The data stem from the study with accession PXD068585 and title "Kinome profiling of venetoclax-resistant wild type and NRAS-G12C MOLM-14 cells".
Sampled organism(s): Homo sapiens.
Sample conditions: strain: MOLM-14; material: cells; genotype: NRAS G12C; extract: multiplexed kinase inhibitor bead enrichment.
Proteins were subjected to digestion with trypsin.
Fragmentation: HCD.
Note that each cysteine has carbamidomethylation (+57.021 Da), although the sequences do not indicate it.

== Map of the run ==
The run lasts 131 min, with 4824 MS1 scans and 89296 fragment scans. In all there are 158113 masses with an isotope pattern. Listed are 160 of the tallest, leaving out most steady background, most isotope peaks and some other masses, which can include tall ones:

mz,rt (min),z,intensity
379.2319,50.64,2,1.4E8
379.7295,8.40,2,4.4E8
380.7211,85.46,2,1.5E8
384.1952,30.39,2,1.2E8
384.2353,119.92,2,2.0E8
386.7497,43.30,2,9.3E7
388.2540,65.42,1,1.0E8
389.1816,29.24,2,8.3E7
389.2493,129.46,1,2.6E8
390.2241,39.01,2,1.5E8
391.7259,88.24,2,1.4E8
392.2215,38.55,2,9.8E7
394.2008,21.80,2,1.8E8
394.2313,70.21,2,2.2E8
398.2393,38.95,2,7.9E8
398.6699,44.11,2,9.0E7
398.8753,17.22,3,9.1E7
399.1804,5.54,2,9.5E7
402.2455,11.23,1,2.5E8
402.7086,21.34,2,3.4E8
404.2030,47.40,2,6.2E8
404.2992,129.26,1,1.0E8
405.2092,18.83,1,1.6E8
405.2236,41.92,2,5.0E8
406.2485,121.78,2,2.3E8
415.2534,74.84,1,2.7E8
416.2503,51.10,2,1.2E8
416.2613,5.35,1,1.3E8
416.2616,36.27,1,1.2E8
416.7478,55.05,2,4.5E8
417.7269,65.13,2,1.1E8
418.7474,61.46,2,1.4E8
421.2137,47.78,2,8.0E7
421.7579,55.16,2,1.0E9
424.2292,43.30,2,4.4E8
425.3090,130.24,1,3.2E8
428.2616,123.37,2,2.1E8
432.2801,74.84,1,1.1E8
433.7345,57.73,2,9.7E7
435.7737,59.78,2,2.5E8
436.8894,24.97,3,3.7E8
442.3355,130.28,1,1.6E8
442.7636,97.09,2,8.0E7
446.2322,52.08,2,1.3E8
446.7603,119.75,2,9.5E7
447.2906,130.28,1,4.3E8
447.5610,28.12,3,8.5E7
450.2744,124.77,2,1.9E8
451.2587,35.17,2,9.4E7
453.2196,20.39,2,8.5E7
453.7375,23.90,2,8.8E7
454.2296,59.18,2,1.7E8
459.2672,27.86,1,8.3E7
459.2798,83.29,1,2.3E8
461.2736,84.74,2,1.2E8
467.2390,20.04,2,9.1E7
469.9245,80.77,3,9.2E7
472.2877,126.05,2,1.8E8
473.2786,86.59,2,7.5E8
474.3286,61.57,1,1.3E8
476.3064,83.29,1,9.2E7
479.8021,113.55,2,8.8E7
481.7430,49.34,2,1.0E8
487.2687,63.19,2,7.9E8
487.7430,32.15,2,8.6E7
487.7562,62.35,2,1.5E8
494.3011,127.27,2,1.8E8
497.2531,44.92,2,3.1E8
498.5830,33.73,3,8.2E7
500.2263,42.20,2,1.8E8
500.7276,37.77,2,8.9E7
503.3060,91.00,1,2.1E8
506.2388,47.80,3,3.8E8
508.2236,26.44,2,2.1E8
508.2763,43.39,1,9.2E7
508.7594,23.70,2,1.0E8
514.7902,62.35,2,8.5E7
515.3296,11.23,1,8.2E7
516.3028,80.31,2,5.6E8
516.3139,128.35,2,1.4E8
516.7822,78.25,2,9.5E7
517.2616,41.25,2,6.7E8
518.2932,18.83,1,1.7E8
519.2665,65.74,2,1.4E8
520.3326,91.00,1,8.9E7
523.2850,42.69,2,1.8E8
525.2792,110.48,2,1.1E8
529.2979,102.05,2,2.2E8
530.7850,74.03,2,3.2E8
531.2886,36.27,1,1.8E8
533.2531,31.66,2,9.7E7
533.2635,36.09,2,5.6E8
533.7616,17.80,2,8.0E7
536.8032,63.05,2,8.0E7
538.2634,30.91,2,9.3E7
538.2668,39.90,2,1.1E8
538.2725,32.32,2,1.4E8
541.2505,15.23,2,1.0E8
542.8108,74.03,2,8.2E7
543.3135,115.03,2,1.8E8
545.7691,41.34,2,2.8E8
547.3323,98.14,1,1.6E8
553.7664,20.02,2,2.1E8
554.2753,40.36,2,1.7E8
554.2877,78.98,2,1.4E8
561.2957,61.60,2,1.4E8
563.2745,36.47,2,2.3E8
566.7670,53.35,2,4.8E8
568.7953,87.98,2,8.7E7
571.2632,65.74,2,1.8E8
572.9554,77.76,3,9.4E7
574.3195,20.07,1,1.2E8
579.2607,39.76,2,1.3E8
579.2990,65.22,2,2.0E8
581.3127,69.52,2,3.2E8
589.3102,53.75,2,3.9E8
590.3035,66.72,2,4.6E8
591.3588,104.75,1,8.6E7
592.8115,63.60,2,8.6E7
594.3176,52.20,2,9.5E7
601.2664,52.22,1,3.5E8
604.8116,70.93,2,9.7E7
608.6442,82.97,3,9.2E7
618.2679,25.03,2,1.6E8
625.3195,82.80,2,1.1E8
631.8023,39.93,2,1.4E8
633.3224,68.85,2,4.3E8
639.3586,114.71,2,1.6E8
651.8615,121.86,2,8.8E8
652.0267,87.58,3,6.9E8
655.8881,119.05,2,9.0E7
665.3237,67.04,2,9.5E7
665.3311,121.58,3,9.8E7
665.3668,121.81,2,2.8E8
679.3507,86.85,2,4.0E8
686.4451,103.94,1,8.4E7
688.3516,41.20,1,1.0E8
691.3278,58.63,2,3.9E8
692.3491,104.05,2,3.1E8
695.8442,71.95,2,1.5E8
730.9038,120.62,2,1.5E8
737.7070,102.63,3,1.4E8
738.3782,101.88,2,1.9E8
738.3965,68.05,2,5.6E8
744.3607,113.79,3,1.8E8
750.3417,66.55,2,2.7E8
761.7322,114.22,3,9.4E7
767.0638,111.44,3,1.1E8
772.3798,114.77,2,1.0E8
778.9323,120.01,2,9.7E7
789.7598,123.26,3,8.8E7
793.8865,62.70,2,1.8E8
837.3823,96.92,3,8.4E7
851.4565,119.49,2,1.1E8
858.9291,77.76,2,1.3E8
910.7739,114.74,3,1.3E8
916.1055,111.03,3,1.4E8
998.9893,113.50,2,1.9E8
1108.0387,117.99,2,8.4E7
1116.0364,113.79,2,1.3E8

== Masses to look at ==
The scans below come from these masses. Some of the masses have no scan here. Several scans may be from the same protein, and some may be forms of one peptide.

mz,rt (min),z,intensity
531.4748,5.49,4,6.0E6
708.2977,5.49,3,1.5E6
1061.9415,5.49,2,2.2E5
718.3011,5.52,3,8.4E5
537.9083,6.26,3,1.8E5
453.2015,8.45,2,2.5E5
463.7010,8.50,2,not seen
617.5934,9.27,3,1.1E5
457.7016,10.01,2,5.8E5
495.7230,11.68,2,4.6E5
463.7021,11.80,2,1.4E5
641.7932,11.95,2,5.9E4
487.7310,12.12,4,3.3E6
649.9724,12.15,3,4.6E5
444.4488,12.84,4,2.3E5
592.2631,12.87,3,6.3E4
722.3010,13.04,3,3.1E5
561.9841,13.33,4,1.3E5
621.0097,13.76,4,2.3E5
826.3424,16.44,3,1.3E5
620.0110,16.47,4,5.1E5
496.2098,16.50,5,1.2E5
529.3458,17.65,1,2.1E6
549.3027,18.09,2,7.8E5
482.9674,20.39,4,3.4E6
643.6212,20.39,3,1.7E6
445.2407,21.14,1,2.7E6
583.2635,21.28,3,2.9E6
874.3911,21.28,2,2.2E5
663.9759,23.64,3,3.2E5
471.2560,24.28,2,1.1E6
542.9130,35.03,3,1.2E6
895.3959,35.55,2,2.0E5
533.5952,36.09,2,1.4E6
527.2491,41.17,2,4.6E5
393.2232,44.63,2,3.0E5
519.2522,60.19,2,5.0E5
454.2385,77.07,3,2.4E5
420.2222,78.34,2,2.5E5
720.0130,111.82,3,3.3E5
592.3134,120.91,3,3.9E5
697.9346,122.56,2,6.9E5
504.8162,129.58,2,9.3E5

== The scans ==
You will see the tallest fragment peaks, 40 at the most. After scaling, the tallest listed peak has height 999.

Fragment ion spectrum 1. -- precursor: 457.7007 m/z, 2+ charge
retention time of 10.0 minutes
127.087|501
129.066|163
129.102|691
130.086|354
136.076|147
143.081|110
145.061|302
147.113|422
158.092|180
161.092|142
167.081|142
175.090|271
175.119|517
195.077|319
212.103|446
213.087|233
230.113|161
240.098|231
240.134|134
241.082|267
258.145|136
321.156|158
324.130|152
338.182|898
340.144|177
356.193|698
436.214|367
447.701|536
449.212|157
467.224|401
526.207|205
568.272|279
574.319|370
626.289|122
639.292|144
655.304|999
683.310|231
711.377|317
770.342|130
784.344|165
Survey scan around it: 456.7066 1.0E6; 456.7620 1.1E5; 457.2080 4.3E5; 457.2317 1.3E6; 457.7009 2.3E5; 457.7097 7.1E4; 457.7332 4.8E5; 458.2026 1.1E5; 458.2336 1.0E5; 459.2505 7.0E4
Possible identities: {"SGSGW[Trp->Kynurenin]SSSR": "tentative"}
Ion assignments: 175.119 [y1], 436.214 [y4], 145.061 [b2], 683.310 [y6], 158.092 [y1-NH3], 770.342 [y7], 626.289 [y5]

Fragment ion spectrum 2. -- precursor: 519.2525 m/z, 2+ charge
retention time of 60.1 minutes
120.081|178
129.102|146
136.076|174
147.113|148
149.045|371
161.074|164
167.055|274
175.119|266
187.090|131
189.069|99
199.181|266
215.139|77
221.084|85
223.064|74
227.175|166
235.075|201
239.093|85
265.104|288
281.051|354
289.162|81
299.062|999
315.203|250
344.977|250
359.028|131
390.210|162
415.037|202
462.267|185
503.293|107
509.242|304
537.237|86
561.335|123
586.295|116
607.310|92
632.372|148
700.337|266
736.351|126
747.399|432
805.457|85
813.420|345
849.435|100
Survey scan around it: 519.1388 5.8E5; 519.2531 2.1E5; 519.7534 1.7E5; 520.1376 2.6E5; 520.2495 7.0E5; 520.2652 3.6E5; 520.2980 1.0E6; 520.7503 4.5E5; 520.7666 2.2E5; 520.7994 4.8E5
Possible identities: {"GMLEYEPAK": "good"}
Ion assignments: 315.203 [y3], 136.076 [imm. Y], 161.074 [a2], 147.113 [y1], 129.102 [y1-H2O], 736.351 [y6], 849.435 [y7], 189.069 [b2], 607.310 [y5]

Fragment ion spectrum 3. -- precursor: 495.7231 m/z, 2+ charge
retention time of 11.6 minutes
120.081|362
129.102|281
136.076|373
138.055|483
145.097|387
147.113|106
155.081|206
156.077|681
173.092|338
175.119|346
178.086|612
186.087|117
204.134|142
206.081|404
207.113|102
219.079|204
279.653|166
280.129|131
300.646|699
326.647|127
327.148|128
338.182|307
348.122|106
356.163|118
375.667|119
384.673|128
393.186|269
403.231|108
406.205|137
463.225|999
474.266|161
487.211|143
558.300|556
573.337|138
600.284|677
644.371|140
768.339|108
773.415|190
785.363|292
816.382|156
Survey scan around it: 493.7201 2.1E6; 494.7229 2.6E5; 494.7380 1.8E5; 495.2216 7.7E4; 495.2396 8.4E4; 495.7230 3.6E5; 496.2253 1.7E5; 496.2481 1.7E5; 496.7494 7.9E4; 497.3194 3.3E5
Possible identities: {"[Acetyl]-YGQHGSGSR": "good"}
Ion assignments: 463.225 [y5], 300.646 [y6 2+], 600.284 [y6], 178.086 [a1], 206.081 [b1], 136.076 [imm. Y], 175.119 [y1], 785.363 [y8], 393.186 [y8 2+], 487.211 [precursor-NH3 2+], 406.205 [y4], 384.673 [y8-NH3 2+], 356.163 [y7-NH3 2+], 186.087 [int. GQ], 768.339 [y8-NH3]

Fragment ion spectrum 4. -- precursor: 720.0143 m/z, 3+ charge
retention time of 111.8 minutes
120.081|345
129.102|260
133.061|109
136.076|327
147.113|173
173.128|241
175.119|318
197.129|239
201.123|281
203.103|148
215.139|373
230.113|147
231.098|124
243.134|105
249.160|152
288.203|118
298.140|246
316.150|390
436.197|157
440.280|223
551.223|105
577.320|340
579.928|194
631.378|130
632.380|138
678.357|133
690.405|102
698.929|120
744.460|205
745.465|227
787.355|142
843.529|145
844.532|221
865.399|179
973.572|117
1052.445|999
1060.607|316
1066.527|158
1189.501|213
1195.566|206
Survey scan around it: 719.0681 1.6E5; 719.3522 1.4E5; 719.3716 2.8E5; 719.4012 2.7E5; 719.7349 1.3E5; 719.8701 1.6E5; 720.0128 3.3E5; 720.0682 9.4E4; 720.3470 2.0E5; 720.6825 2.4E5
Possible identities: {"ISDLGVAEALHPFAADDTCR": "good"}
Ion assignments: 1052.445 [y9], 316.150 [b3], 120.081 [imm. F], 175.119 [y1], 201.123 [b2], 298.140 [b3-H2O], 173.128 [a2], 1189.501 [y10], 865.399 [y16 2+], 436.197 [y3], 787.355 [y14 2+], 551.223 [y4]

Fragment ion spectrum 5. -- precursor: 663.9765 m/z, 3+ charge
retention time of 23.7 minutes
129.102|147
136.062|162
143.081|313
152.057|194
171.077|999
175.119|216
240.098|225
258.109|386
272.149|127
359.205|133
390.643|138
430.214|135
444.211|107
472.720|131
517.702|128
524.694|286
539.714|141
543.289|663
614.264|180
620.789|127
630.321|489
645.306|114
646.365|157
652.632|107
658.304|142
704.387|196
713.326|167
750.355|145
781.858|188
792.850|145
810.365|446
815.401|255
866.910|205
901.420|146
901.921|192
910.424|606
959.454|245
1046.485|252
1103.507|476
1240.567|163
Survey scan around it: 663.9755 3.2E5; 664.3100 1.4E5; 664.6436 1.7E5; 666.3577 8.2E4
Possible identities: {"[Acetyl]-QSLGHGQHGSGSGQSPSPSR": "good"}
Ion assignments: 171.077 [b1], 543.289 [y5], 910.424 [y19 2+], 630.321 [y6], 1103.507 [y12], 810.365 [y17 2+], 258.109 [b2], 143.081 [a1], 815.401 [y8], 1046.485 [y11], 959.454 [y10], 240.098 [b2-H2O], 175.119 [y1], 866.910 [y18 2+], 901.921 [y19-NH3 2+], 781.858 [y16 2+], 713.326 [y15 2+], 1240.567 [y13], 901.420 [y19-H2O 2+], 750.355 [b7], 658.304 [precursor-NH3 3+], 359.205 [y3], 472.720 [b9 2+], 272.149 [y5 2+], 620.789 [y13 2+], 444.211 [b8 2+]

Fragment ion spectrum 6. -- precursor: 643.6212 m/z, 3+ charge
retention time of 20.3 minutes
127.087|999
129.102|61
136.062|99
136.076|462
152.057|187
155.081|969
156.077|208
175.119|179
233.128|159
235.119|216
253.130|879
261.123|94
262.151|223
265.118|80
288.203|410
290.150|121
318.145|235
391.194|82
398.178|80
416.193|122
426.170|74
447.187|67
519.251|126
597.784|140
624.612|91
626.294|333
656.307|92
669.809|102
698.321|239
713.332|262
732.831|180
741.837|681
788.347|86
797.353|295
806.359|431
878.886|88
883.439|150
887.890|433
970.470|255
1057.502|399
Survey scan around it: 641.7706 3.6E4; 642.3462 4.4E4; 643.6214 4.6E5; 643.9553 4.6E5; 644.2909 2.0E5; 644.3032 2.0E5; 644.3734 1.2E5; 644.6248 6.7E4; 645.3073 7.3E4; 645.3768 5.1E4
Possible identities: {"GPYESGSGHSSGLGHQESR": "firm"}
Ion assignments: 127.087 [a2], 155.081 [b2], 741.837 [y15 2+], 136.076 [imm. Y], 887.890 [y17 2+], 806.359 [y16 2+], 1057.502 [y10], 626.294 [y12 2+], 797.353 [y16-H2O 2+], 713.332 [y6], 970.470 [y9], 698.321 [y14 2+], 318.145 [b3], 262.151 [y2], 732.831 [y15-H2O 2+], 175.119 [y1], 233.128 [int. PY-CO], 883.439 [y8], 597.784 [y11 2+], 519.251 [y4], 290.150 [a3], 669.809 [y13 2+], 261.123 [int. PY], 656.307 [y5], 624.612 [y18 3+], 878.886 [y17-H2O 2+], 391.194 [y3], 447.187 [b4]

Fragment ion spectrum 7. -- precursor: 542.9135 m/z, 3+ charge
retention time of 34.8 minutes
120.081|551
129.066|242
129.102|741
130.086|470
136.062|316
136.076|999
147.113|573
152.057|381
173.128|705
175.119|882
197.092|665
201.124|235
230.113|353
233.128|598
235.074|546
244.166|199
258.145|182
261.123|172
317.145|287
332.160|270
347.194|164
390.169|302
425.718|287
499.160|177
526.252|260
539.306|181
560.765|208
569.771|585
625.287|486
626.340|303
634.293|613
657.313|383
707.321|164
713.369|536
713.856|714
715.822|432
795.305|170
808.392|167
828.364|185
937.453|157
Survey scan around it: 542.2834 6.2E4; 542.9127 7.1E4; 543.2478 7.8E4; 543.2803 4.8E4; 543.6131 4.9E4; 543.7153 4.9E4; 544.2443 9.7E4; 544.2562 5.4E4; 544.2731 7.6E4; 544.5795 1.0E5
Possible identities: {"[Acetyl]-GPYESGSGHSSGLGHR": "fair"}
Ion assignments: 136.076 [imm. Y], 175.119 [y1], 197.092 [b2], 634.293 [y13 2+], 233.128 [int. PY-CO], 569.771 [y12 2+], 713.369 [y7], 625.287 [y13-H2O 2+], 715.822 [y14 2+], 626.340 [y6], 390.169 [int. PYE], 425.718 [y8 2+], 332.160 [a3], 526.252 [y11 2+], 560.765 [y12-H2O 2+], 258.145 [int. SGL], 539.306 [y5], 261.123 [int. PY]

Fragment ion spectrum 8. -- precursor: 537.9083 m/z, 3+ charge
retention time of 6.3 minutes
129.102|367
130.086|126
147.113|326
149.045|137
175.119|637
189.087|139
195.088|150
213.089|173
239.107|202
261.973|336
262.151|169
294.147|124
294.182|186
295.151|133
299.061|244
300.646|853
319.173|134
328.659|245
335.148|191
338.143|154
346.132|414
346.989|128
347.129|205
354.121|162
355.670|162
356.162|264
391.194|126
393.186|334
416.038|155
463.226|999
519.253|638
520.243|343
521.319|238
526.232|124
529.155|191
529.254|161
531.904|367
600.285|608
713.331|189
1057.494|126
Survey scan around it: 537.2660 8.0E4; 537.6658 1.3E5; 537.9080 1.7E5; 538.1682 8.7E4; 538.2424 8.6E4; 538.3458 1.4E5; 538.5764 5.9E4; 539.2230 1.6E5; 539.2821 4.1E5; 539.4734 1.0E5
Relative to scan 6, this peptide measures about 317.14 Da lighter. Recurring here: that scan's y1, y2, y3, y4, y6 and y10.
Possible identities: {"ESGSGHSSGLGHQESR": "good"}
Ion assignments: 519.253 [y4], 175.119 [y1], 531.904 [precursor-H2O 3+], 328.659 [y5 2+], 713.331 [y6], 262.151 [y2], 529.254 [y10 2+], 189.087 [a2], 1057.494 [y10], 391.194 [y3]

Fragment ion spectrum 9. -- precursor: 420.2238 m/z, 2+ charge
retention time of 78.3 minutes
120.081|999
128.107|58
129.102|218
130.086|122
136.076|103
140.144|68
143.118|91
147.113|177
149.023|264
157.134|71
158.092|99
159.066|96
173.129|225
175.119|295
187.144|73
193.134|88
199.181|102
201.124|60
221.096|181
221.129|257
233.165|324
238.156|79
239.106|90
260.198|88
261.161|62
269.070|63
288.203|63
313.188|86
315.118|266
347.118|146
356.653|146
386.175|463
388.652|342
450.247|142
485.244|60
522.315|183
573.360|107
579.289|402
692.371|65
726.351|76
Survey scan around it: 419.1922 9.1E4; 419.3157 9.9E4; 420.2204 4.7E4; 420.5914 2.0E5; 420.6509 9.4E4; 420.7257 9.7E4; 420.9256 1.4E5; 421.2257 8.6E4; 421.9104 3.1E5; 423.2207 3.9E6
Possible identities: {"FLEAFGR": "good"}
Ion assignments: 120.081 [imm. F], 579.289 [y5], 233.165 [a2], 175.119 [y1], 450.247 [y4], 158.092 [y1-NH3], 692.371 [y6], 261.161 [b2]

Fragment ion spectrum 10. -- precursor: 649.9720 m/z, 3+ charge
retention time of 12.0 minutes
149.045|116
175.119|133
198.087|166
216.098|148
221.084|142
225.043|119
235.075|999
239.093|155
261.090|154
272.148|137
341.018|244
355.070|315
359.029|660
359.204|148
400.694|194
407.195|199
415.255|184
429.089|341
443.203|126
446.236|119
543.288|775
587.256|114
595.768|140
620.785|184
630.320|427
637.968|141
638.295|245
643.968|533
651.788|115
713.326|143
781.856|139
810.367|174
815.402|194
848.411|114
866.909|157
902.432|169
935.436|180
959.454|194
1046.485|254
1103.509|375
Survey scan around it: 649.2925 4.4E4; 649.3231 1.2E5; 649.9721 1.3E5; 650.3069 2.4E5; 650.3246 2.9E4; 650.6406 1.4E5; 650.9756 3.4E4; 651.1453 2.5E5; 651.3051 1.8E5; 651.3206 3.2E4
Compared with scan 5, this peptide measures about 42.01 Da lighter. Recurring here: scan 5's y8, y10, y12, y13 2+, y15 2+, y16 2+, y17 2+ and y18 2+. Shifted by that mass: that scan's b2 to 216.098.
Possible identities: {"QSLGHGQHGSGSGQSPSPSR": "firm"}
Ion assignments: 543.288 [y5], 643.968 [precursor-H2O 3+], 630.320 [y6], 1103.509 [y12], 1046.485 [b11], 959.454 [y10], 815.402 [y8], 620.785 [y13 2+], 810.367 [y17 2+], 198.087 [b2-H2O], 866.909 [y18 2+], 216.098 [b2], 359.204 [y3], 713.326 [y15 2+], 595.768 [b13 2+], 781.856 [y16 2+], 272.148 [y5 2+], 175.119 [y1], 443.203 [b9-NH3 2+], 446.236 [y4], 587.256 [b13-NH3 2+]

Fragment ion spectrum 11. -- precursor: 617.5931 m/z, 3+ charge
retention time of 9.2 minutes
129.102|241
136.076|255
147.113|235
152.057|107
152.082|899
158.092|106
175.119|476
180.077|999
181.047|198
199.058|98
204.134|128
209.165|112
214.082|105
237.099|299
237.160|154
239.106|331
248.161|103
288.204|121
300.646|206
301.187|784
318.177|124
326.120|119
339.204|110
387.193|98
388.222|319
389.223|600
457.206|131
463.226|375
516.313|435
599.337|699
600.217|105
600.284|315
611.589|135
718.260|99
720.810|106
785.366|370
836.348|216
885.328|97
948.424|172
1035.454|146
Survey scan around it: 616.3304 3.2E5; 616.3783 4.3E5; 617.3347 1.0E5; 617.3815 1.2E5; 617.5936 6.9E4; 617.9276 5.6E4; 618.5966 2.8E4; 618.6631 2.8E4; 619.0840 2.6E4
Against scan 3, this peptide measures about 860.33 Da heavier. The peaks in common include scan 3's y1, y5, y6, y6 2+ and y8.
Possible identities: {"[Acetyl]-HGSSSGSSSSYGQHGSGSR": "good"}
Ion assignments: 180.077 [b1], 152.082 [a1], 175.119 [y1], 463.226 [y5], 785.366 [y8], 600.284 [y6], 237.099 [b2], 136.076 [imm. Y], 836.348 [y18 2+], 300.646 [y6 2+], 948.424 [y9], 1035.454 [y10], 611.589 [precursor-H2O 3+], 720.810 [y15 2+], 158.092 [y1-NH3], 885.328 [b10-H2O]

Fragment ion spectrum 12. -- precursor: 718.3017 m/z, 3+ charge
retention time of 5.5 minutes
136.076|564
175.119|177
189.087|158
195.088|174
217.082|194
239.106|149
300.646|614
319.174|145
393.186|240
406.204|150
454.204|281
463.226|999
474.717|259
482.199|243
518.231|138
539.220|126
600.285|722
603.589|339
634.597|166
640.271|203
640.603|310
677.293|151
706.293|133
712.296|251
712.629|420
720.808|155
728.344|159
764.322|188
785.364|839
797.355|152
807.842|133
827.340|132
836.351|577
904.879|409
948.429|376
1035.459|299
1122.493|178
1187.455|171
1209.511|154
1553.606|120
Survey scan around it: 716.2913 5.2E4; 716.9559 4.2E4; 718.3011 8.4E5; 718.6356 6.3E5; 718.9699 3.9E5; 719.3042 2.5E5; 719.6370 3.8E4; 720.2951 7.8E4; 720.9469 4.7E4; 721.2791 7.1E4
Relative to scan 11, the neutral mass is about 302.13 Da heavier. The peaks in common include scan 11's y5, y6, y6 2+, y8, y9, y10, y15 2+ and y18 2+. Shifted by that mass: scan 11's b1 to 482.199 (b4 here), b2 to 539.220 (b5 here).
Possible identities: {"SEQHGSSSGSSSSYGQHGSGSR": "firm"}
Ion assignments: 463.226 [y5], 785.364 [y8], 600.285 [y6], 300.646 [y6 2+], 836.351 [y18 2+], 136.076 [imm. Y], 712.629 [precursor-NH3 3+], 904.879 [y19 2+], 948.429 [y9], 603.589 [y19 3+], 1035.459 [y10], 454.204 [a4], 474.717 [y9 2+], 712.296 [precursor-H2O 3+], 482.199 [b4], 393.186 [y8 2+], 640.271 [y13-NH3 2+], 217.082 [b2], 764.322 [y16 2+], 1122.493 [y11], 175.119 [y1], 195.088 [int. HG], 1187.455 [b13-H2O], 728.344 [y7], 189.087 [a2], 720.808 [y15 2+], 677.293 [y14 2+], 406.204 [y4], 319.174 [y3], 518.231 [y10 2+], 807.842 [y17 2+], 827.340 [y18-H2O 2+], 539.220 [b5], 1553.606 [b16]

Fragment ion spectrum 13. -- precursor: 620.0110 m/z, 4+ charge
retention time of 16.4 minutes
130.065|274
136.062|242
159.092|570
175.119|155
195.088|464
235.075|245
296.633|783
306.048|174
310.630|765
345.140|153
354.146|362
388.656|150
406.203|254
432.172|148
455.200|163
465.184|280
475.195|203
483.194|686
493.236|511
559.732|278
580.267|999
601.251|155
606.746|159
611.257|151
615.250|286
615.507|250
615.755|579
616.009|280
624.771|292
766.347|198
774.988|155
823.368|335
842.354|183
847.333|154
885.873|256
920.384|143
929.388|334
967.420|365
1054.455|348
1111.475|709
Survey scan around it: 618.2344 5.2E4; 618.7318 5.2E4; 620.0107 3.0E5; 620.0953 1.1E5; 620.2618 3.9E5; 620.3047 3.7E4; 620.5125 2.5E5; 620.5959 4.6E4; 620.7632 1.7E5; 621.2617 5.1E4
Possible identities: {"HGSGSGHSSSYGQHGSGSGWSSSSGR": "firm"}
Ion assignments: 580.267 [y6], 310.630 [b7 2+], 1111.475 [y12], 483.194 [b6], 615.755 [precursor-NH3 4+], 159.092 [imm. W], 493.236 [y5], 195.088 [b2], 967.420 [y10], 354.146 [b8 2+], 1054.455 [y11], 823.368 [y8], 929.388 [y19 2+], 624.771 [y13 2+], 615.250 [b13 2+], 465.184 [b6-H2O], 616.009 [precursor-NH3 4+ iso1], 885.873 [y18 2+], 406.203 [y4], 615.507 [precursor-H2O 4+], 475.195 [b15 3+], 766.347 [y7], 842.354 [y17 2+], 455.200 [a6], 175.119 [y1], 847.333 [b19-H2O 2+], 345.140 [b8-H2O 2+], 388.656 [b9-H2O 2+], 432.172 [b10-H2O 2+], 920.384 [y19-H2O 2+]

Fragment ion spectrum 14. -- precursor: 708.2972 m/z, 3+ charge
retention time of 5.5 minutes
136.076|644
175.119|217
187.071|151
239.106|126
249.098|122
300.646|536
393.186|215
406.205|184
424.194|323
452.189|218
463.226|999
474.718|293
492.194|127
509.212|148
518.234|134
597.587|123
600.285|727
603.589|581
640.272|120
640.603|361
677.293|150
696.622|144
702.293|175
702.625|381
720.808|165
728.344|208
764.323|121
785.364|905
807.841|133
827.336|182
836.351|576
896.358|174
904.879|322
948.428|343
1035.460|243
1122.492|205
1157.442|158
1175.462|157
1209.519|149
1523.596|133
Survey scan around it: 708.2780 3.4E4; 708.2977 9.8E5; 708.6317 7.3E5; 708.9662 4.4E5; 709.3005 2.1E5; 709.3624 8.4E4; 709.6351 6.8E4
Compared with scan 11, the neutral mass is about 272.11 Da heavier. Shared peaks include that scan's y5, y6, y6 2+, y8, y9, y10, y15 2+ and y18 2+. Shifted by that mass: scan 11's b1 to 452.189 (b4 here), b2 to 509.212 (b5 here).
Possible identities: {"GEQHGSSSGSSSSYGQHGSGSR": "firm"}
Ion assignments: 463.226 [y5], 785.364 [y8], 600.285 [y6], 136.076 [imm. Y], 603.589 [y19 3+], 836.351 [y18 2+], 300.646 [y6 2+], 702.625 [precursor-NH3 3+], 948.428 [y9], 424.194 [a4], 904.879 [y19 2+], 474.718 [y9 2+], 1035.460 [y10], 452.189 [b4], 175.119 [y1], 393.186 [y8 2+], 728.344 [y7], 1122.492 [y11], 406.205 [y4], 702.293 [precursor-H2O 3+], 720.808 [y15 2+], 1157.442 [b13-H2O], 1175.462 [b13], 187.071 [b2], 677.293 [y14 2+], 1209.519 [y12], 509.212 [b5], 518.234 [y10 2+], 807.841 [y17 2+], 1523.596 [b16], 492.194 [b11-H2O 2+], 764.323 [y16 2+], 640.272 [y13-NH3 2+]

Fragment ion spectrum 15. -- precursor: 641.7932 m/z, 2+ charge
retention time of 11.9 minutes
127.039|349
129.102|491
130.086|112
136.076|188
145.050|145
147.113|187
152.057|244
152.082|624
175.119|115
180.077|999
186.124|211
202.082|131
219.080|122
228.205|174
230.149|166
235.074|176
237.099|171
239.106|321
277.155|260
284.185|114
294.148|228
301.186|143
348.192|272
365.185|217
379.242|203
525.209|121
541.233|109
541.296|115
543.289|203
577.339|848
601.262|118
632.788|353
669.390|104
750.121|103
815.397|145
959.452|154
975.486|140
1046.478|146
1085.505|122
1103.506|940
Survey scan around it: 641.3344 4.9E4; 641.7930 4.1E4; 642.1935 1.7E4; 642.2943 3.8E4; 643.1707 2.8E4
Compared with scan 5, the neutral mass is about 707.34 Da lighter. The peaks in common include that scan's y1, y5, y8, y10, y11 and y12.
Possible identities: {"[Acetyl]-HGSGSGQSPSPSR": "good"}
Ion assignments: 180.077 [b1], 1103.506 [y12], 152.082 [a1], 632.788 [precursor-H2O 2+], 543.289 [y5], 237.099 [b2], 959.452 [y10], 1046.478 [y11], 815.397 [y8], 202.082 [int. GSG], 1085.505 [y12-H2O], 525.209 [b6], 175.119 [y1]

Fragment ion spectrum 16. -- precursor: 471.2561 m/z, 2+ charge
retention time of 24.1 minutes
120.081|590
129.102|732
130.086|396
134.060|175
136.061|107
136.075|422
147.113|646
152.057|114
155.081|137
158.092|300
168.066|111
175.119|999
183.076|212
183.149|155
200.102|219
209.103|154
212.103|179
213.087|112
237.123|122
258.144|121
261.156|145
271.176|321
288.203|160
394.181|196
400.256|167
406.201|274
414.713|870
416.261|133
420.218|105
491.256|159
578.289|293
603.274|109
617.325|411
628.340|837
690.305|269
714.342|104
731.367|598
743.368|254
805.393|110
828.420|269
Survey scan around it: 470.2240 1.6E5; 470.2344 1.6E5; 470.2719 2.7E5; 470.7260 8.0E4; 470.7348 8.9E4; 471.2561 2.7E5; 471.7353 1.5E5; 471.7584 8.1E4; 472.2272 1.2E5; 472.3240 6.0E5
Possible identities: {"IPNGEANVK": "firm"}
Ion assignments: 414.713 [y8 2+], 129.102 [y1-H2O], 147.113 [y1], 731.367 [y7], 617.325 [y6], 130.086 [y1-NH3], 406.201 [y8-NH3 2+], 828.420 [y8], 183.149 [a2], 714.342 [y7-NH3]

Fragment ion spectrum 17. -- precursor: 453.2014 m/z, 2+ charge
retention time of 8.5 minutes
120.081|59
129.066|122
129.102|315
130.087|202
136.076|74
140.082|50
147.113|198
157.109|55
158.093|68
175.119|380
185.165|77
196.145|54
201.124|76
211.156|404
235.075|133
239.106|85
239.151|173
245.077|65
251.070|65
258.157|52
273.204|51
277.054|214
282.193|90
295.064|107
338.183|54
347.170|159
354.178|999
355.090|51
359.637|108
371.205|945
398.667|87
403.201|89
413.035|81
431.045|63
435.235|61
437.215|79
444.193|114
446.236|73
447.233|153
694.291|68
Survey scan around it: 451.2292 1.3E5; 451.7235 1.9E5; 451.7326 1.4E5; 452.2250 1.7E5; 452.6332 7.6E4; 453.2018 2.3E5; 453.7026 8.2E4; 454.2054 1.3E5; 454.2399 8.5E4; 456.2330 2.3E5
Possible identities: {"QSDEVGDR": "good"}
Ion assignments: 175.119 [y1], 347.170 [y3], 444.193 [precursor-H2O 2+], 446.236 [y4], 158.093 [y1-NH3], 157.109 [y1-H2O]

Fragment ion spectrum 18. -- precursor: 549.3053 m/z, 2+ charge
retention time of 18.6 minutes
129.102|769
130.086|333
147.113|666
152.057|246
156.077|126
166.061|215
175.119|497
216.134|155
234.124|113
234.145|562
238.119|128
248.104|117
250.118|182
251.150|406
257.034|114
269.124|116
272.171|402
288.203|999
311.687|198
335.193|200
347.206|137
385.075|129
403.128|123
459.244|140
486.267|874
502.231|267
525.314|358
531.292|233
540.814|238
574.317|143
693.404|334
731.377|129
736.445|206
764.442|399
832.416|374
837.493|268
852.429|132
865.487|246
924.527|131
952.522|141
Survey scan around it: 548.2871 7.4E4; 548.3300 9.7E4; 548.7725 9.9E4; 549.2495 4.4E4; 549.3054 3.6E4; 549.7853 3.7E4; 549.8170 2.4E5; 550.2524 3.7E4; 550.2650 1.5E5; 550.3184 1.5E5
Possible identities: {"RIPNGEANVK": "good"}
Ion assignments: 129.102 [y1-H2O], 147.113 [y1], 130.086 [y1-NH3], 852.429 [b8], 731.377 [y7]

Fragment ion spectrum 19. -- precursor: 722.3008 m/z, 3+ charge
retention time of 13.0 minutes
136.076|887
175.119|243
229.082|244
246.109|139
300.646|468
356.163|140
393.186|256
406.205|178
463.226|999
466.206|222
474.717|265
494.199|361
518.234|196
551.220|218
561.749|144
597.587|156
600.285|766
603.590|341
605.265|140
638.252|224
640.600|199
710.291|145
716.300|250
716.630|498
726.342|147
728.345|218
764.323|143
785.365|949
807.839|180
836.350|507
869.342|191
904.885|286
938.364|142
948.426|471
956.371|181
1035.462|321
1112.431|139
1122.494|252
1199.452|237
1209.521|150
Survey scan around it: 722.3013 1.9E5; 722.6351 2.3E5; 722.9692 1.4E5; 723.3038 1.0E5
Against scan 14, this peptide measures about 42.01 Da heavier. The peaks in common include scan 14's y10 2+, y11, y12, y16 2+, y17 2+, y18 2+, y19 2+ and y19 3+. Shifted by that mass: scan 14's b2 to 229.082, b4 to 494.199, b5 to 551.220.
Possible identities: {"[Acetyl]-GEQHGSSSGSSSSYGQHGSGSR": "good"}
Ion assignments: 463.226 [y5], 785.365 [y8], 136.076 [imm. Y], 600.285 [y6], 836.350 [y18 2+], 716.630 [precursor-NH3 3+], 948.426 [y9], 300.646 [y6 2+], 494.199 [b4], 603.590 [y19 3+], 1035.462 [y10], 904.885 [y19 2+], 474.717 [y9 2+], 393.186 [y8 2+], 1122.494 [y11], 716.300 [precursor-H2O 3+], 229.082 [b2], 175.119 [y1], 1199.452 [b13-H2O], 638.252 [b6], 466.206 [y9-NH3 2+], 551.220 [b5], 728.345 [y7], 518.234 [y10 2+], 869.342 [b9], 956.371 [b10], 807.839 [y17 2+], 406.205 [y4], 1209.521 [y12], 561.749 [y11 2+], 764.323 [y16 2+], 938.364 [b10-H2O], 356.163 [y7-NH3 2+], 605.265 [y12 2+], 1112.431 [b12-H2O]

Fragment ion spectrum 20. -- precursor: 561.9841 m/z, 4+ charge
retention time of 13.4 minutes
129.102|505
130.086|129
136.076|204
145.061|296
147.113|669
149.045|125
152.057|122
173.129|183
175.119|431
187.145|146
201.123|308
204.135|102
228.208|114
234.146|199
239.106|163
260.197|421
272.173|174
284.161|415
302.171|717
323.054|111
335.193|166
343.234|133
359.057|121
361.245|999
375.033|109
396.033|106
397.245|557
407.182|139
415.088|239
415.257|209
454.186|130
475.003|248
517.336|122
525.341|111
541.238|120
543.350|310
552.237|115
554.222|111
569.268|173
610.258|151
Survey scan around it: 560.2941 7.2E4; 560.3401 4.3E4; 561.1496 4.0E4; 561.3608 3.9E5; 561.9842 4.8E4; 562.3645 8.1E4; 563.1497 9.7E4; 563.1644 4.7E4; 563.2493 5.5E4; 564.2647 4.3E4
Possible identities: {"SGSGQ[Deamidated]SSGYSQHGSGSSHSSGYR": "speculative", "SGSGQSSGYSQ[Deamidated]HGSGSSHSSGYR": "speculative"}
These differ only in where the modification sits.
Ion assignments (top candidate): 175.119 [y1], 145.061 [b2], 136.076 [imm. Y], 569.268 [y5], 541.238 [y11 2+], 552.237 [y5-NH3]

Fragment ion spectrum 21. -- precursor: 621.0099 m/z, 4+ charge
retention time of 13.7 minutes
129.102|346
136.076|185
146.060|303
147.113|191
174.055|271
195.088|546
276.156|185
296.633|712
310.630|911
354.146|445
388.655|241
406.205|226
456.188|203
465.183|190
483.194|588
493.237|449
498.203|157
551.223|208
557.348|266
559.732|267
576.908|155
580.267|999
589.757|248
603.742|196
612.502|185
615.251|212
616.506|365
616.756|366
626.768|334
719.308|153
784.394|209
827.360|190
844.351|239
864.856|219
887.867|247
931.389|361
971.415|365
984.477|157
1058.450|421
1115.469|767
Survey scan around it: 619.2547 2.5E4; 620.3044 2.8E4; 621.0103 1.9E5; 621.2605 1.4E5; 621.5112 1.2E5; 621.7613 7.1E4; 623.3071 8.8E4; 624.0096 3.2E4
Compared with scan 13, the neutral mass is about 4.00 Da heavier. The peaks in common include scan 13's b2, b6, b7 2+, b8 2+, b13 2+, y4, y5 and y6. Shifted by that mass, divided by the ion's charge: that scan's y8 to 827.360, y10 to 971.415, y11 to 1058.450, y12 to 1115.469, y13 2+ to 626.768.
Possible identities: {"HGSGSGHSSSYGQHGSGSGW[Trp->Kynurenin]SSSSGR": "good"}
Ion assignments: 580.267 [y6], 310.630 [b7 2+], 1115.469 [y12], 483.194 [b6], 195.088 [b2], 493.237 [y5], 354.146 [b8 2+], 1058.450 [y11], 616.756 [precursor-NH3 4+], 971.415 [y10], 616.506 [precursor-H2O 4+], 931.389 [y19 2+], 626.768 [y13 2+], 887.867 [y18 2+], 388.655 [b9-H2O 2+], 844.351 [y17 2+], 406.205 [y4], 615.251 [b13 2+], 551.223 [b12 2+], 456.188 [b14 3+], 465.183 [b6-H2O], 827.360 [y8], 136.076 [imm. Y], 719.308 [y15 2+]

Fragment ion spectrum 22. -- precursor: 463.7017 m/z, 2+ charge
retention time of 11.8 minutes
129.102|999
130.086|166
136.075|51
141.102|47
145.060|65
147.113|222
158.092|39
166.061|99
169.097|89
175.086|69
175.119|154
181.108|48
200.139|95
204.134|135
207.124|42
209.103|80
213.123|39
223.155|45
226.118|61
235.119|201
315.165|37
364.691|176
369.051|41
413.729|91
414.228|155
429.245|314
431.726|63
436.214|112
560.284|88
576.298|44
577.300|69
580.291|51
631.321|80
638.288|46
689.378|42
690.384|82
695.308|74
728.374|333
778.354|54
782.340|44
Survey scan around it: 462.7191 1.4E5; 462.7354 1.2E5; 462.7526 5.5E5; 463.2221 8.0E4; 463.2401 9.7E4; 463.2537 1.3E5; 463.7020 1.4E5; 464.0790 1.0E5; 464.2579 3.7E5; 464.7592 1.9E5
Possible identities: {"SGSGW[Oxidation]SSSR": "tentative"}
Ion assignments: 175.119 [y1], 436.214 [y4], 695.308 [y6], 145.060 [b2], 638.288 [y5], 782.340 [y7], 158.092 [y1-NH3]

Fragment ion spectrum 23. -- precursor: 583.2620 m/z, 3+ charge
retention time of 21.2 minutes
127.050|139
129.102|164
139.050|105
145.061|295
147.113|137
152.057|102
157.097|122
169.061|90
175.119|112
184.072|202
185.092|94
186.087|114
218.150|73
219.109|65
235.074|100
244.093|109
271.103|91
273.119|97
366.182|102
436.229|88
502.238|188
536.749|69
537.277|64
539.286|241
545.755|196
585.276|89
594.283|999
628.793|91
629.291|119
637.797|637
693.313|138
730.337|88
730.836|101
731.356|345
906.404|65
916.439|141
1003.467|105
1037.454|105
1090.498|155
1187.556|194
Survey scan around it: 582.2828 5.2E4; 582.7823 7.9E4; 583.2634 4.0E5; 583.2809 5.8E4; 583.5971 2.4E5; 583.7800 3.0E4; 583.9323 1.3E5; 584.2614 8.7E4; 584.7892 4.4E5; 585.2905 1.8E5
Possible identities: {"GSGSGQSPSSGQHGTGFGR": "firm"}
Ion assignments: 594.283 [y12 2+], 637.797 [y13 2+], 731.356 [y7], 145.061 [b2], 184.072 [b3-H2O], 545.755 [y11 2+], 1187.556 [y12], 502.238 [y10 2+], 1090.498 [y11], 916.439 [y9], 127.050 [b2-H2O], 693.313 [y14-NH3 2+], 157.097 [int. SP-CO], 629.291 [y13-H2O 2+ iso1], 186.087 [int. GQ], 175.119 [y1], 1003.467 [y10], 366.182 [y7 2+], 730.836 [y15 2+ iso1], 273.119 [int. SGQ], 185.092 [int. SP], 271.103 [b4-H2O], 628.793 [y13-H2O 2+], 585.276 [y12-H2O 2+], 730.337 [y15 2+], 436.229 [y4], 536.749 [y11-H2O 2+], 537.277 [y5]

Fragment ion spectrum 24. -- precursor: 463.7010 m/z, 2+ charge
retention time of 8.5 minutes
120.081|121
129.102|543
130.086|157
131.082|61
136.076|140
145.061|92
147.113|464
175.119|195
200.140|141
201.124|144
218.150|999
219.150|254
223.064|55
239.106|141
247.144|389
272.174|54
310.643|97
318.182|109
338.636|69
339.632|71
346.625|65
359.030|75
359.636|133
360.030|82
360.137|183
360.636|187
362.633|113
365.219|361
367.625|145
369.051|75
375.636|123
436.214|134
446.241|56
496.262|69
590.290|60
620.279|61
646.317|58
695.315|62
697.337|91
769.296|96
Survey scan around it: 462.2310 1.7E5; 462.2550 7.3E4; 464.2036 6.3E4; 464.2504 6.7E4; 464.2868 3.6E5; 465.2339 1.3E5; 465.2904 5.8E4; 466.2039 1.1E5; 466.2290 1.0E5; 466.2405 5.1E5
Possible identities: {"SGSGW[Oxidation]SSSR": "tentative"}
Ion assignments: 175.119 [y1], 436.214 [y4], 310.643 [y5-H2O 2+], 145.061 [b2], 695.315 [y6], 620.279 [y5-H2O]

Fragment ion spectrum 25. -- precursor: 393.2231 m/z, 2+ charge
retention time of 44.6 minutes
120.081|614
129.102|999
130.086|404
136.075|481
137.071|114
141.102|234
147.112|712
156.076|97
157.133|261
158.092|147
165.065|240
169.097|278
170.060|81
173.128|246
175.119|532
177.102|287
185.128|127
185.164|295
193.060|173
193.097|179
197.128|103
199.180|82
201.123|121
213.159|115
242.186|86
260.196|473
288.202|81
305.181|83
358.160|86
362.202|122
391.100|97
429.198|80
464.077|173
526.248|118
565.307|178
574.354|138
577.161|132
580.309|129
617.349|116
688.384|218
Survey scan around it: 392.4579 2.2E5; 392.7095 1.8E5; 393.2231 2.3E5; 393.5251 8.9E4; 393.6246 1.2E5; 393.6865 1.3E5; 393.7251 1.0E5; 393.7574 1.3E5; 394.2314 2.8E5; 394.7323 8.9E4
Possible identities: {"PAIEDLK": "good"}
Ion assignments: 129.102 [y1-H2O], 147.112 [y1], 260.196 [y2], 130.086 [y1-NH3], 169.097 [b2], 141.102 [a2], 688.384 [y6], 526.248 [b5], 617.349 [y5], 358.160 [int. IED], 242.186 [y2-H2O], 429.198 [int. AIED]

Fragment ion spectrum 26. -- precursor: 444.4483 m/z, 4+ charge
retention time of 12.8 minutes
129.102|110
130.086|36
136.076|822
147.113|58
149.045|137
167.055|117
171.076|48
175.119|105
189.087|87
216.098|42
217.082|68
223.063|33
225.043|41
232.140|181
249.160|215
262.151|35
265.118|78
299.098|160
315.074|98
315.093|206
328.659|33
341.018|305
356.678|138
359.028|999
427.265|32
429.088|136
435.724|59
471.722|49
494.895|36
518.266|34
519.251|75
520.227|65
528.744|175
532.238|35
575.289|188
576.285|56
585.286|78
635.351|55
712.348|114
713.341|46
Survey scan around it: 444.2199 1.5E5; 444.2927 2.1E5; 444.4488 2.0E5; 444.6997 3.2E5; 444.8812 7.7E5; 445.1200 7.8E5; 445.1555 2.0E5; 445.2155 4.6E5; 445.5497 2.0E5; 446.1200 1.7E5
Relative to scan 6, this peptide measures about 154.08 Da lighter. The peaks in common include scan 6's y1, y2 and y4.
Possible identities: {"YESGSGHSSGLGHQESR": "good"}
Ion assignments: 136.076 [imm. Y], 175.119 [y1], 265.118 [a2], 519.251 [y4], 494.895 [y15 3+], 262.151 [y2], 328.659 [y5 2+]

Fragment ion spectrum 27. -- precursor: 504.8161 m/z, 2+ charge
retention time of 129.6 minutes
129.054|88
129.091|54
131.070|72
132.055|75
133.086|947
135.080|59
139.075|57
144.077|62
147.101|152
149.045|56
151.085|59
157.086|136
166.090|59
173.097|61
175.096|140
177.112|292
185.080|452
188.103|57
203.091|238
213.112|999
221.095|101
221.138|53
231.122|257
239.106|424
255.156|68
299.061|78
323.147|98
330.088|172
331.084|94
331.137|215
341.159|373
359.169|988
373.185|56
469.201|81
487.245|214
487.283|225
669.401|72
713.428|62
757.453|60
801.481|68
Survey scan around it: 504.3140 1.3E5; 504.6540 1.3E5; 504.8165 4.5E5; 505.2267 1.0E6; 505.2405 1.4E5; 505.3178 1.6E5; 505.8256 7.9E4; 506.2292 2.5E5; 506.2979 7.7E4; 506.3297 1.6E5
Possible identities: no reliable match

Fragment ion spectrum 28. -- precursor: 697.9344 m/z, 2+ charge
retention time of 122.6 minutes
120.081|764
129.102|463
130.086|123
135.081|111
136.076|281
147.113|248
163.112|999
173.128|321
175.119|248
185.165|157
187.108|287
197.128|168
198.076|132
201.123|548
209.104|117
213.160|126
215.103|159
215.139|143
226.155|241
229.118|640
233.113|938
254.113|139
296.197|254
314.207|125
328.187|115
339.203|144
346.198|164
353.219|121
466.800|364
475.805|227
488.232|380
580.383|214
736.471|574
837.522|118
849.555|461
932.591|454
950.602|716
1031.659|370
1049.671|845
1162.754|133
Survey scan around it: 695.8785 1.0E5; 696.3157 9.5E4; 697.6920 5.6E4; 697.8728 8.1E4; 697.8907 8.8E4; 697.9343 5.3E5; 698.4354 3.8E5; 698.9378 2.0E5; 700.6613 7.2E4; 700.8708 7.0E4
Possible identities: {"PKLLQGVITVIDV": "firm"}
Ion assignments: 233.113 [y2], 1049.671 [b10], 950.602 [b9], 229.118 [int. ID], 736.471 [b7], 201.123 [int. TV], 849.555 [b8], 932.591 [b9-H2O], 1031.659 [b10-H2O], 466.800 [b9-H2O 2+], 173.128 [int. TV-CO], 296.197 [int. VIT-H2O], 226.155 [b2], 475.805 [b9 2+], 580.383 [b5], 197.128 [int. IT-H2O], 346.198 [y3], 215.103 [y2-H2O], 185.165 [int. VI-CO], 215.139 [int. IT], 1162.754 [b11], 213.160 [int. VI], 314.207 [int. VIT], 328.187 [y3-H2O]

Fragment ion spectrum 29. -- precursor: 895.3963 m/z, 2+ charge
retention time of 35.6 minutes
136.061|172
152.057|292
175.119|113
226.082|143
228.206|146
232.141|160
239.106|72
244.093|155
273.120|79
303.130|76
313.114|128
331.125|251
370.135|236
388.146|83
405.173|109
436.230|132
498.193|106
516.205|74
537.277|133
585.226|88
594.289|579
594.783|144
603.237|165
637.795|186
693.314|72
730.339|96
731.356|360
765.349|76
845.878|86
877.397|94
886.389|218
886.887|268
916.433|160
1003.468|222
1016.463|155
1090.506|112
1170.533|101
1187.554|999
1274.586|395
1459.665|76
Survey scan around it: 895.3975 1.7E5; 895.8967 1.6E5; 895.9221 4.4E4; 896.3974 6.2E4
Compared with scan 23, the neutral mass is about 42.01 Da heavier. Recurring here: that scan's y5, y7, y9, y10, y11, y12, y13 2+ and y15 2+.
Possible identities: {"[Acetyl]-GSGSGQSPSSGQHGTGFGR": "good"}
Ion assignments: 1187.554 [y12], 1274.586 [y13], 731.356 [y7], 886.887 [precursor-NH3 2+], 331.125 [b4], 370.135 [b5-H2O], 1003.468 [y10], 886.389 [precursor-H2O 2+], 637.795 [y13 2+], 603.237 [b7], 916.433 [y9], 232.141 [y2], 244.093 [b3], 226.082 [b3-H2O], 537.277 [y5], 436.230 [y4], 313.114 [b4-H2O], 175.119 [y1], 1090.506 [y11], 498.193 [b6-H2O], 1170.533 [y12-NH3], 730.339 [y15 2+], 585.226 [b7-H2O], 845.878 [y18 2+], 388.146 [b5], 273.120 [int. SGQ], 1459.665 [y15], 303.130 [a4], 516.205 [b6], 693.314 [y14-NH3 2+]

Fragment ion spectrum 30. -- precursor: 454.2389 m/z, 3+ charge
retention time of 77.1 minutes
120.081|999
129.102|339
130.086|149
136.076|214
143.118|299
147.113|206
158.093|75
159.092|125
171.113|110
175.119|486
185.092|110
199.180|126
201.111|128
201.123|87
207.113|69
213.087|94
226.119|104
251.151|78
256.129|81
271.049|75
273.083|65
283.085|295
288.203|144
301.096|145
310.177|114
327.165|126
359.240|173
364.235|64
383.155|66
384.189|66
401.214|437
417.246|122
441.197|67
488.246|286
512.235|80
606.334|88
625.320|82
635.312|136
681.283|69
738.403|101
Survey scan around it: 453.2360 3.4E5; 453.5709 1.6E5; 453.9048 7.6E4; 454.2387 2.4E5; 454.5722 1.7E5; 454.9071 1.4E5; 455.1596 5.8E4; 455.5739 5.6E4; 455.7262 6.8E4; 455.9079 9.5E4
Possible identities: {"LLHQFSFSPER": "firm"}
Ion assignments: 120.081 [imm. F], 175.119 [y1], 401.214 [y3], 488.246 [y4], 635.312 [y5], 201.111 [y3 2+], 199.180 [a2], 185.092 [int. SP], 251.151 [int. LH], 158.093 [y1-NH3], 384.189 [y3-NH3], 364.235 [b3]

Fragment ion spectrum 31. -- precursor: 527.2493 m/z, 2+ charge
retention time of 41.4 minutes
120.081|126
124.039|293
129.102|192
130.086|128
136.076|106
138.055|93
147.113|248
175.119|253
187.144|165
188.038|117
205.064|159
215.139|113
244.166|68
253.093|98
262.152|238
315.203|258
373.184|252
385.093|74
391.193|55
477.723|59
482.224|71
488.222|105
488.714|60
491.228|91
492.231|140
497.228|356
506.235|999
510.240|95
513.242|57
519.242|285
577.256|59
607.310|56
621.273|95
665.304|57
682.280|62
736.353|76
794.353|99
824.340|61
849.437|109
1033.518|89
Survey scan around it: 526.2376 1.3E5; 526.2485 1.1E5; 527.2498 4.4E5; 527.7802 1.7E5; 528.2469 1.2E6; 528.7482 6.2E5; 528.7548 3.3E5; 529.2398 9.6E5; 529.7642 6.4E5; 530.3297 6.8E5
Relative to scan 2, the neutral mass is about 15.99 Da heavier. The peaks in common include that scan's y1, y3, y5, y6 and y7. Moved by the same mass: that scan's b2 to 205.064.
Possible identities: {"GM[Oxidation]LEYEPAK": "firm"}
Ion assignments: 315.203 [y3], 147.113 [y1], 129.102 [y1-H2O], 205.064 [b2], 130.086 [y1-NH3], 849.437 [y7], 136.076 [imm. Y], 736.353 [y6], 607.310 [y5]

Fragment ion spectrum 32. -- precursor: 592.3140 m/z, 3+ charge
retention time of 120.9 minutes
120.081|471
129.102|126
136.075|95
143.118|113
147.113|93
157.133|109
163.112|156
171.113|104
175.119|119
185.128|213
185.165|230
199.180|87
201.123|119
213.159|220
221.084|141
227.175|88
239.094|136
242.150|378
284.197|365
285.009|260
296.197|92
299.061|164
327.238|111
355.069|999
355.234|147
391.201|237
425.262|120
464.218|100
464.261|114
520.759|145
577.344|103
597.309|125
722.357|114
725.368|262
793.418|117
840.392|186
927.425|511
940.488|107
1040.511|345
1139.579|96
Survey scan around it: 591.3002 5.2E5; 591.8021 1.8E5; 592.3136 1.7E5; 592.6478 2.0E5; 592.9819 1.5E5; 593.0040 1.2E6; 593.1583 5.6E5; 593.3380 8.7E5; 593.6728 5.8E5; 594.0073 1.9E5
Possible identities: {"VHNLITDFLALM[Oxidation]PM[Oxidation]K": "firm"}
Ion assignments: 120.081 [imm. F], 391.201 [y3], 129.102 [y1-H2O], 793.418 [b7], 464.261 [b4], 722.357 [y6], 940.488 [b8], 577.344 [b5], 147.113 [y1]

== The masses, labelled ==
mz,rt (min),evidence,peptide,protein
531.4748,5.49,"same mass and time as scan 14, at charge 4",GEQHGSSSGSSSSYGQHGSGSR,"HRNR, a contaminant"
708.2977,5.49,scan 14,GEQHGSSSGSSSSYGQHGSGSR,"HRNR, a contaminant"
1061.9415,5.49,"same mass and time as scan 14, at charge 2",GEQHGSSSGSSSSYGQHGSGSR,"HRNR, a contaminant"
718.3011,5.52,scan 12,SEQHGSSSGSSSSYGQHGSGSR,"HRNR, a contaminant"
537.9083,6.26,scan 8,ESGSGHSSGLGHQESR,"HRNR, a contaminant"
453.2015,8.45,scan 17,QSDEVGDR,TXLNA
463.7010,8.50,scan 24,SGSGW[Oxidation]SSSR (only a guess),"HRNR, a contaminant, if the peptide is right"
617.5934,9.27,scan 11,[Acetyl]-HGSSSGSSSSYGQHGSGSR,"HRNR, a contaminant"
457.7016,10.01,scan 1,SGSGW[Trp->Kynurenin]SSSR (only a guess),"HRNR, a contaminant, if the peptide is right"
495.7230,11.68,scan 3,[Acetyl]-YGQHGSGSR,"HRNR, a contaminant"
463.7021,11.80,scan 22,SGSGW[Oxidation]SSSR (only a guess),"HRNR, a contaminant, if the peptide is right"
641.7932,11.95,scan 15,[Acetyl]-HGSGSGQSPSPSR,"HRNR, a contaminant"
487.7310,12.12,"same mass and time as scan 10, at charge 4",QSLGHGQHGSGSGQSPSPSR,"HRNR, a contaminant"
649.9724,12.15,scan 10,QSLGHGQHGSGSGQSPSPSR,"HRNR, a contaminant"
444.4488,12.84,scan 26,YESGSGHSSGLGHQESR,"HRNR, a contaminant"
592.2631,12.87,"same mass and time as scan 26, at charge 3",YESGSGHSSGLGHQESR,"HRNR, a contaminant"
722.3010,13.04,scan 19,[Acetyl]-GEQHGSSSGSSSSYGQHGSGSR,"HRNR, a contaminant"
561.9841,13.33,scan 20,SGSGQ[Deamidated]SSGYSQHGSGSSHSSGYR (only a guess),"HRNR, a contaminant, if the peptide is right"
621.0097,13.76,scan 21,HGSGSGHSSSYGQHGSGSGW[Trp->Kynurenin]SSSSGR,"HRNR, a contaminant"
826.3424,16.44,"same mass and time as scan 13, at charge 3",HGSGSGHSSSYGQHGSGSGWSSSSGR,"HRNR, a contaminant"
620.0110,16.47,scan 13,HGSGSGHSSSYGQHGSGSGWSSSSGR,"HRNR, a contaminant"
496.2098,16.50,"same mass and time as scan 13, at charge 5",HGSGSGHSSSYGQHGSGSGWSSSSGR,"HRNR, a contaminant"
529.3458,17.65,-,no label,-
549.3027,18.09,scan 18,RIPNGEANVK,STK11
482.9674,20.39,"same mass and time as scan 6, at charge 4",GPYESGSGHSSGLGHQESR,"HRNR, a contaminant"
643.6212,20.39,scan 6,GPYESGSGHSSGLGHQESR,"HRNR, a contaminant"
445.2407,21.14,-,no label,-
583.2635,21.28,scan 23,GSGSGQSPSSGQHGTGFGR,"HRNR, a contaminant"
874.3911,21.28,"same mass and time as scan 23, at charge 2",GSGSGQSPSSGQHGTGFGR,"HRNR, a contaminant"
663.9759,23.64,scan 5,[Acetyl]-QSLGHGQHGSGSGQSPSPSR,"HRNR, a contaminant"
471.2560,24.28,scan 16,IPNGEANVK,STK11
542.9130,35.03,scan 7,[Acetyl]-GPYESGSGHSSGLGHR (uncertain),"HRNR, a contaminant, if the peptide is right"
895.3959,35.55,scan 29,[Acetyl]-GSGSGQSPSSGQHGTGFGR,"HRNR, a contaminant"
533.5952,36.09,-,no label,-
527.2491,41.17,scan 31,GM[Oxidation]LEYEPAK,STK11
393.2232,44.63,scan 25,PAIEDLK,ANAPC2
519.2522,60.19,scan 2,GMLEYEPAK,STK11
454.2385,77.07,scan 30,LLHQFSFSPER,ANAPC2
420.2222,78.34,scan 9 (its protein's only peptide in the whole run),FLEAFGR,UHMK1 (rests on one peptide)
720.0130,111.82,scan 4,ISDLGVAEALHPFAADDTCR,STK11
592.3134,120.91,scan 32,VHNLITDFLALM[Oxidation]PM[Oxidation]K,NUP205
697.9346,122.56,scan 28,PKLLQGVITVIDV,"HRNR, a contaminant"
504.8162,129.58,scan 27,no label,-

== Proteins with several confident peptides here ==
- Scans 2, 4, 16, 18 and 31: 4 peptides of Serine/threonine-protein kinase STK11 (STK11, Q15831). These scans cover residues 87-96, 192-211 and 288-296 of its 433 residues.
- Scans 3, 5, 6, 8, 10, 11, 12, 13, 14, 15, 19, 21, 23, 26, 28 and 29: 12 peptides of Hornerin (HRNR, Q86YZ3), a common contaminant. These scans cover residues 2-14, 283-291, 430-448, 533-545, 572-590, 970-1011, 1365-1390 and 1910-1931 of its 2850 residues. Scans 1, 7, 20, 22 and 24 may belong here too.
- Scans 25 and 30: 2 peptides of Anaphase-promoting complex subunit 2 (ANAPC2, Q9UJX6). These scans cover residues 356-362 and 527-537 of its 822 residues.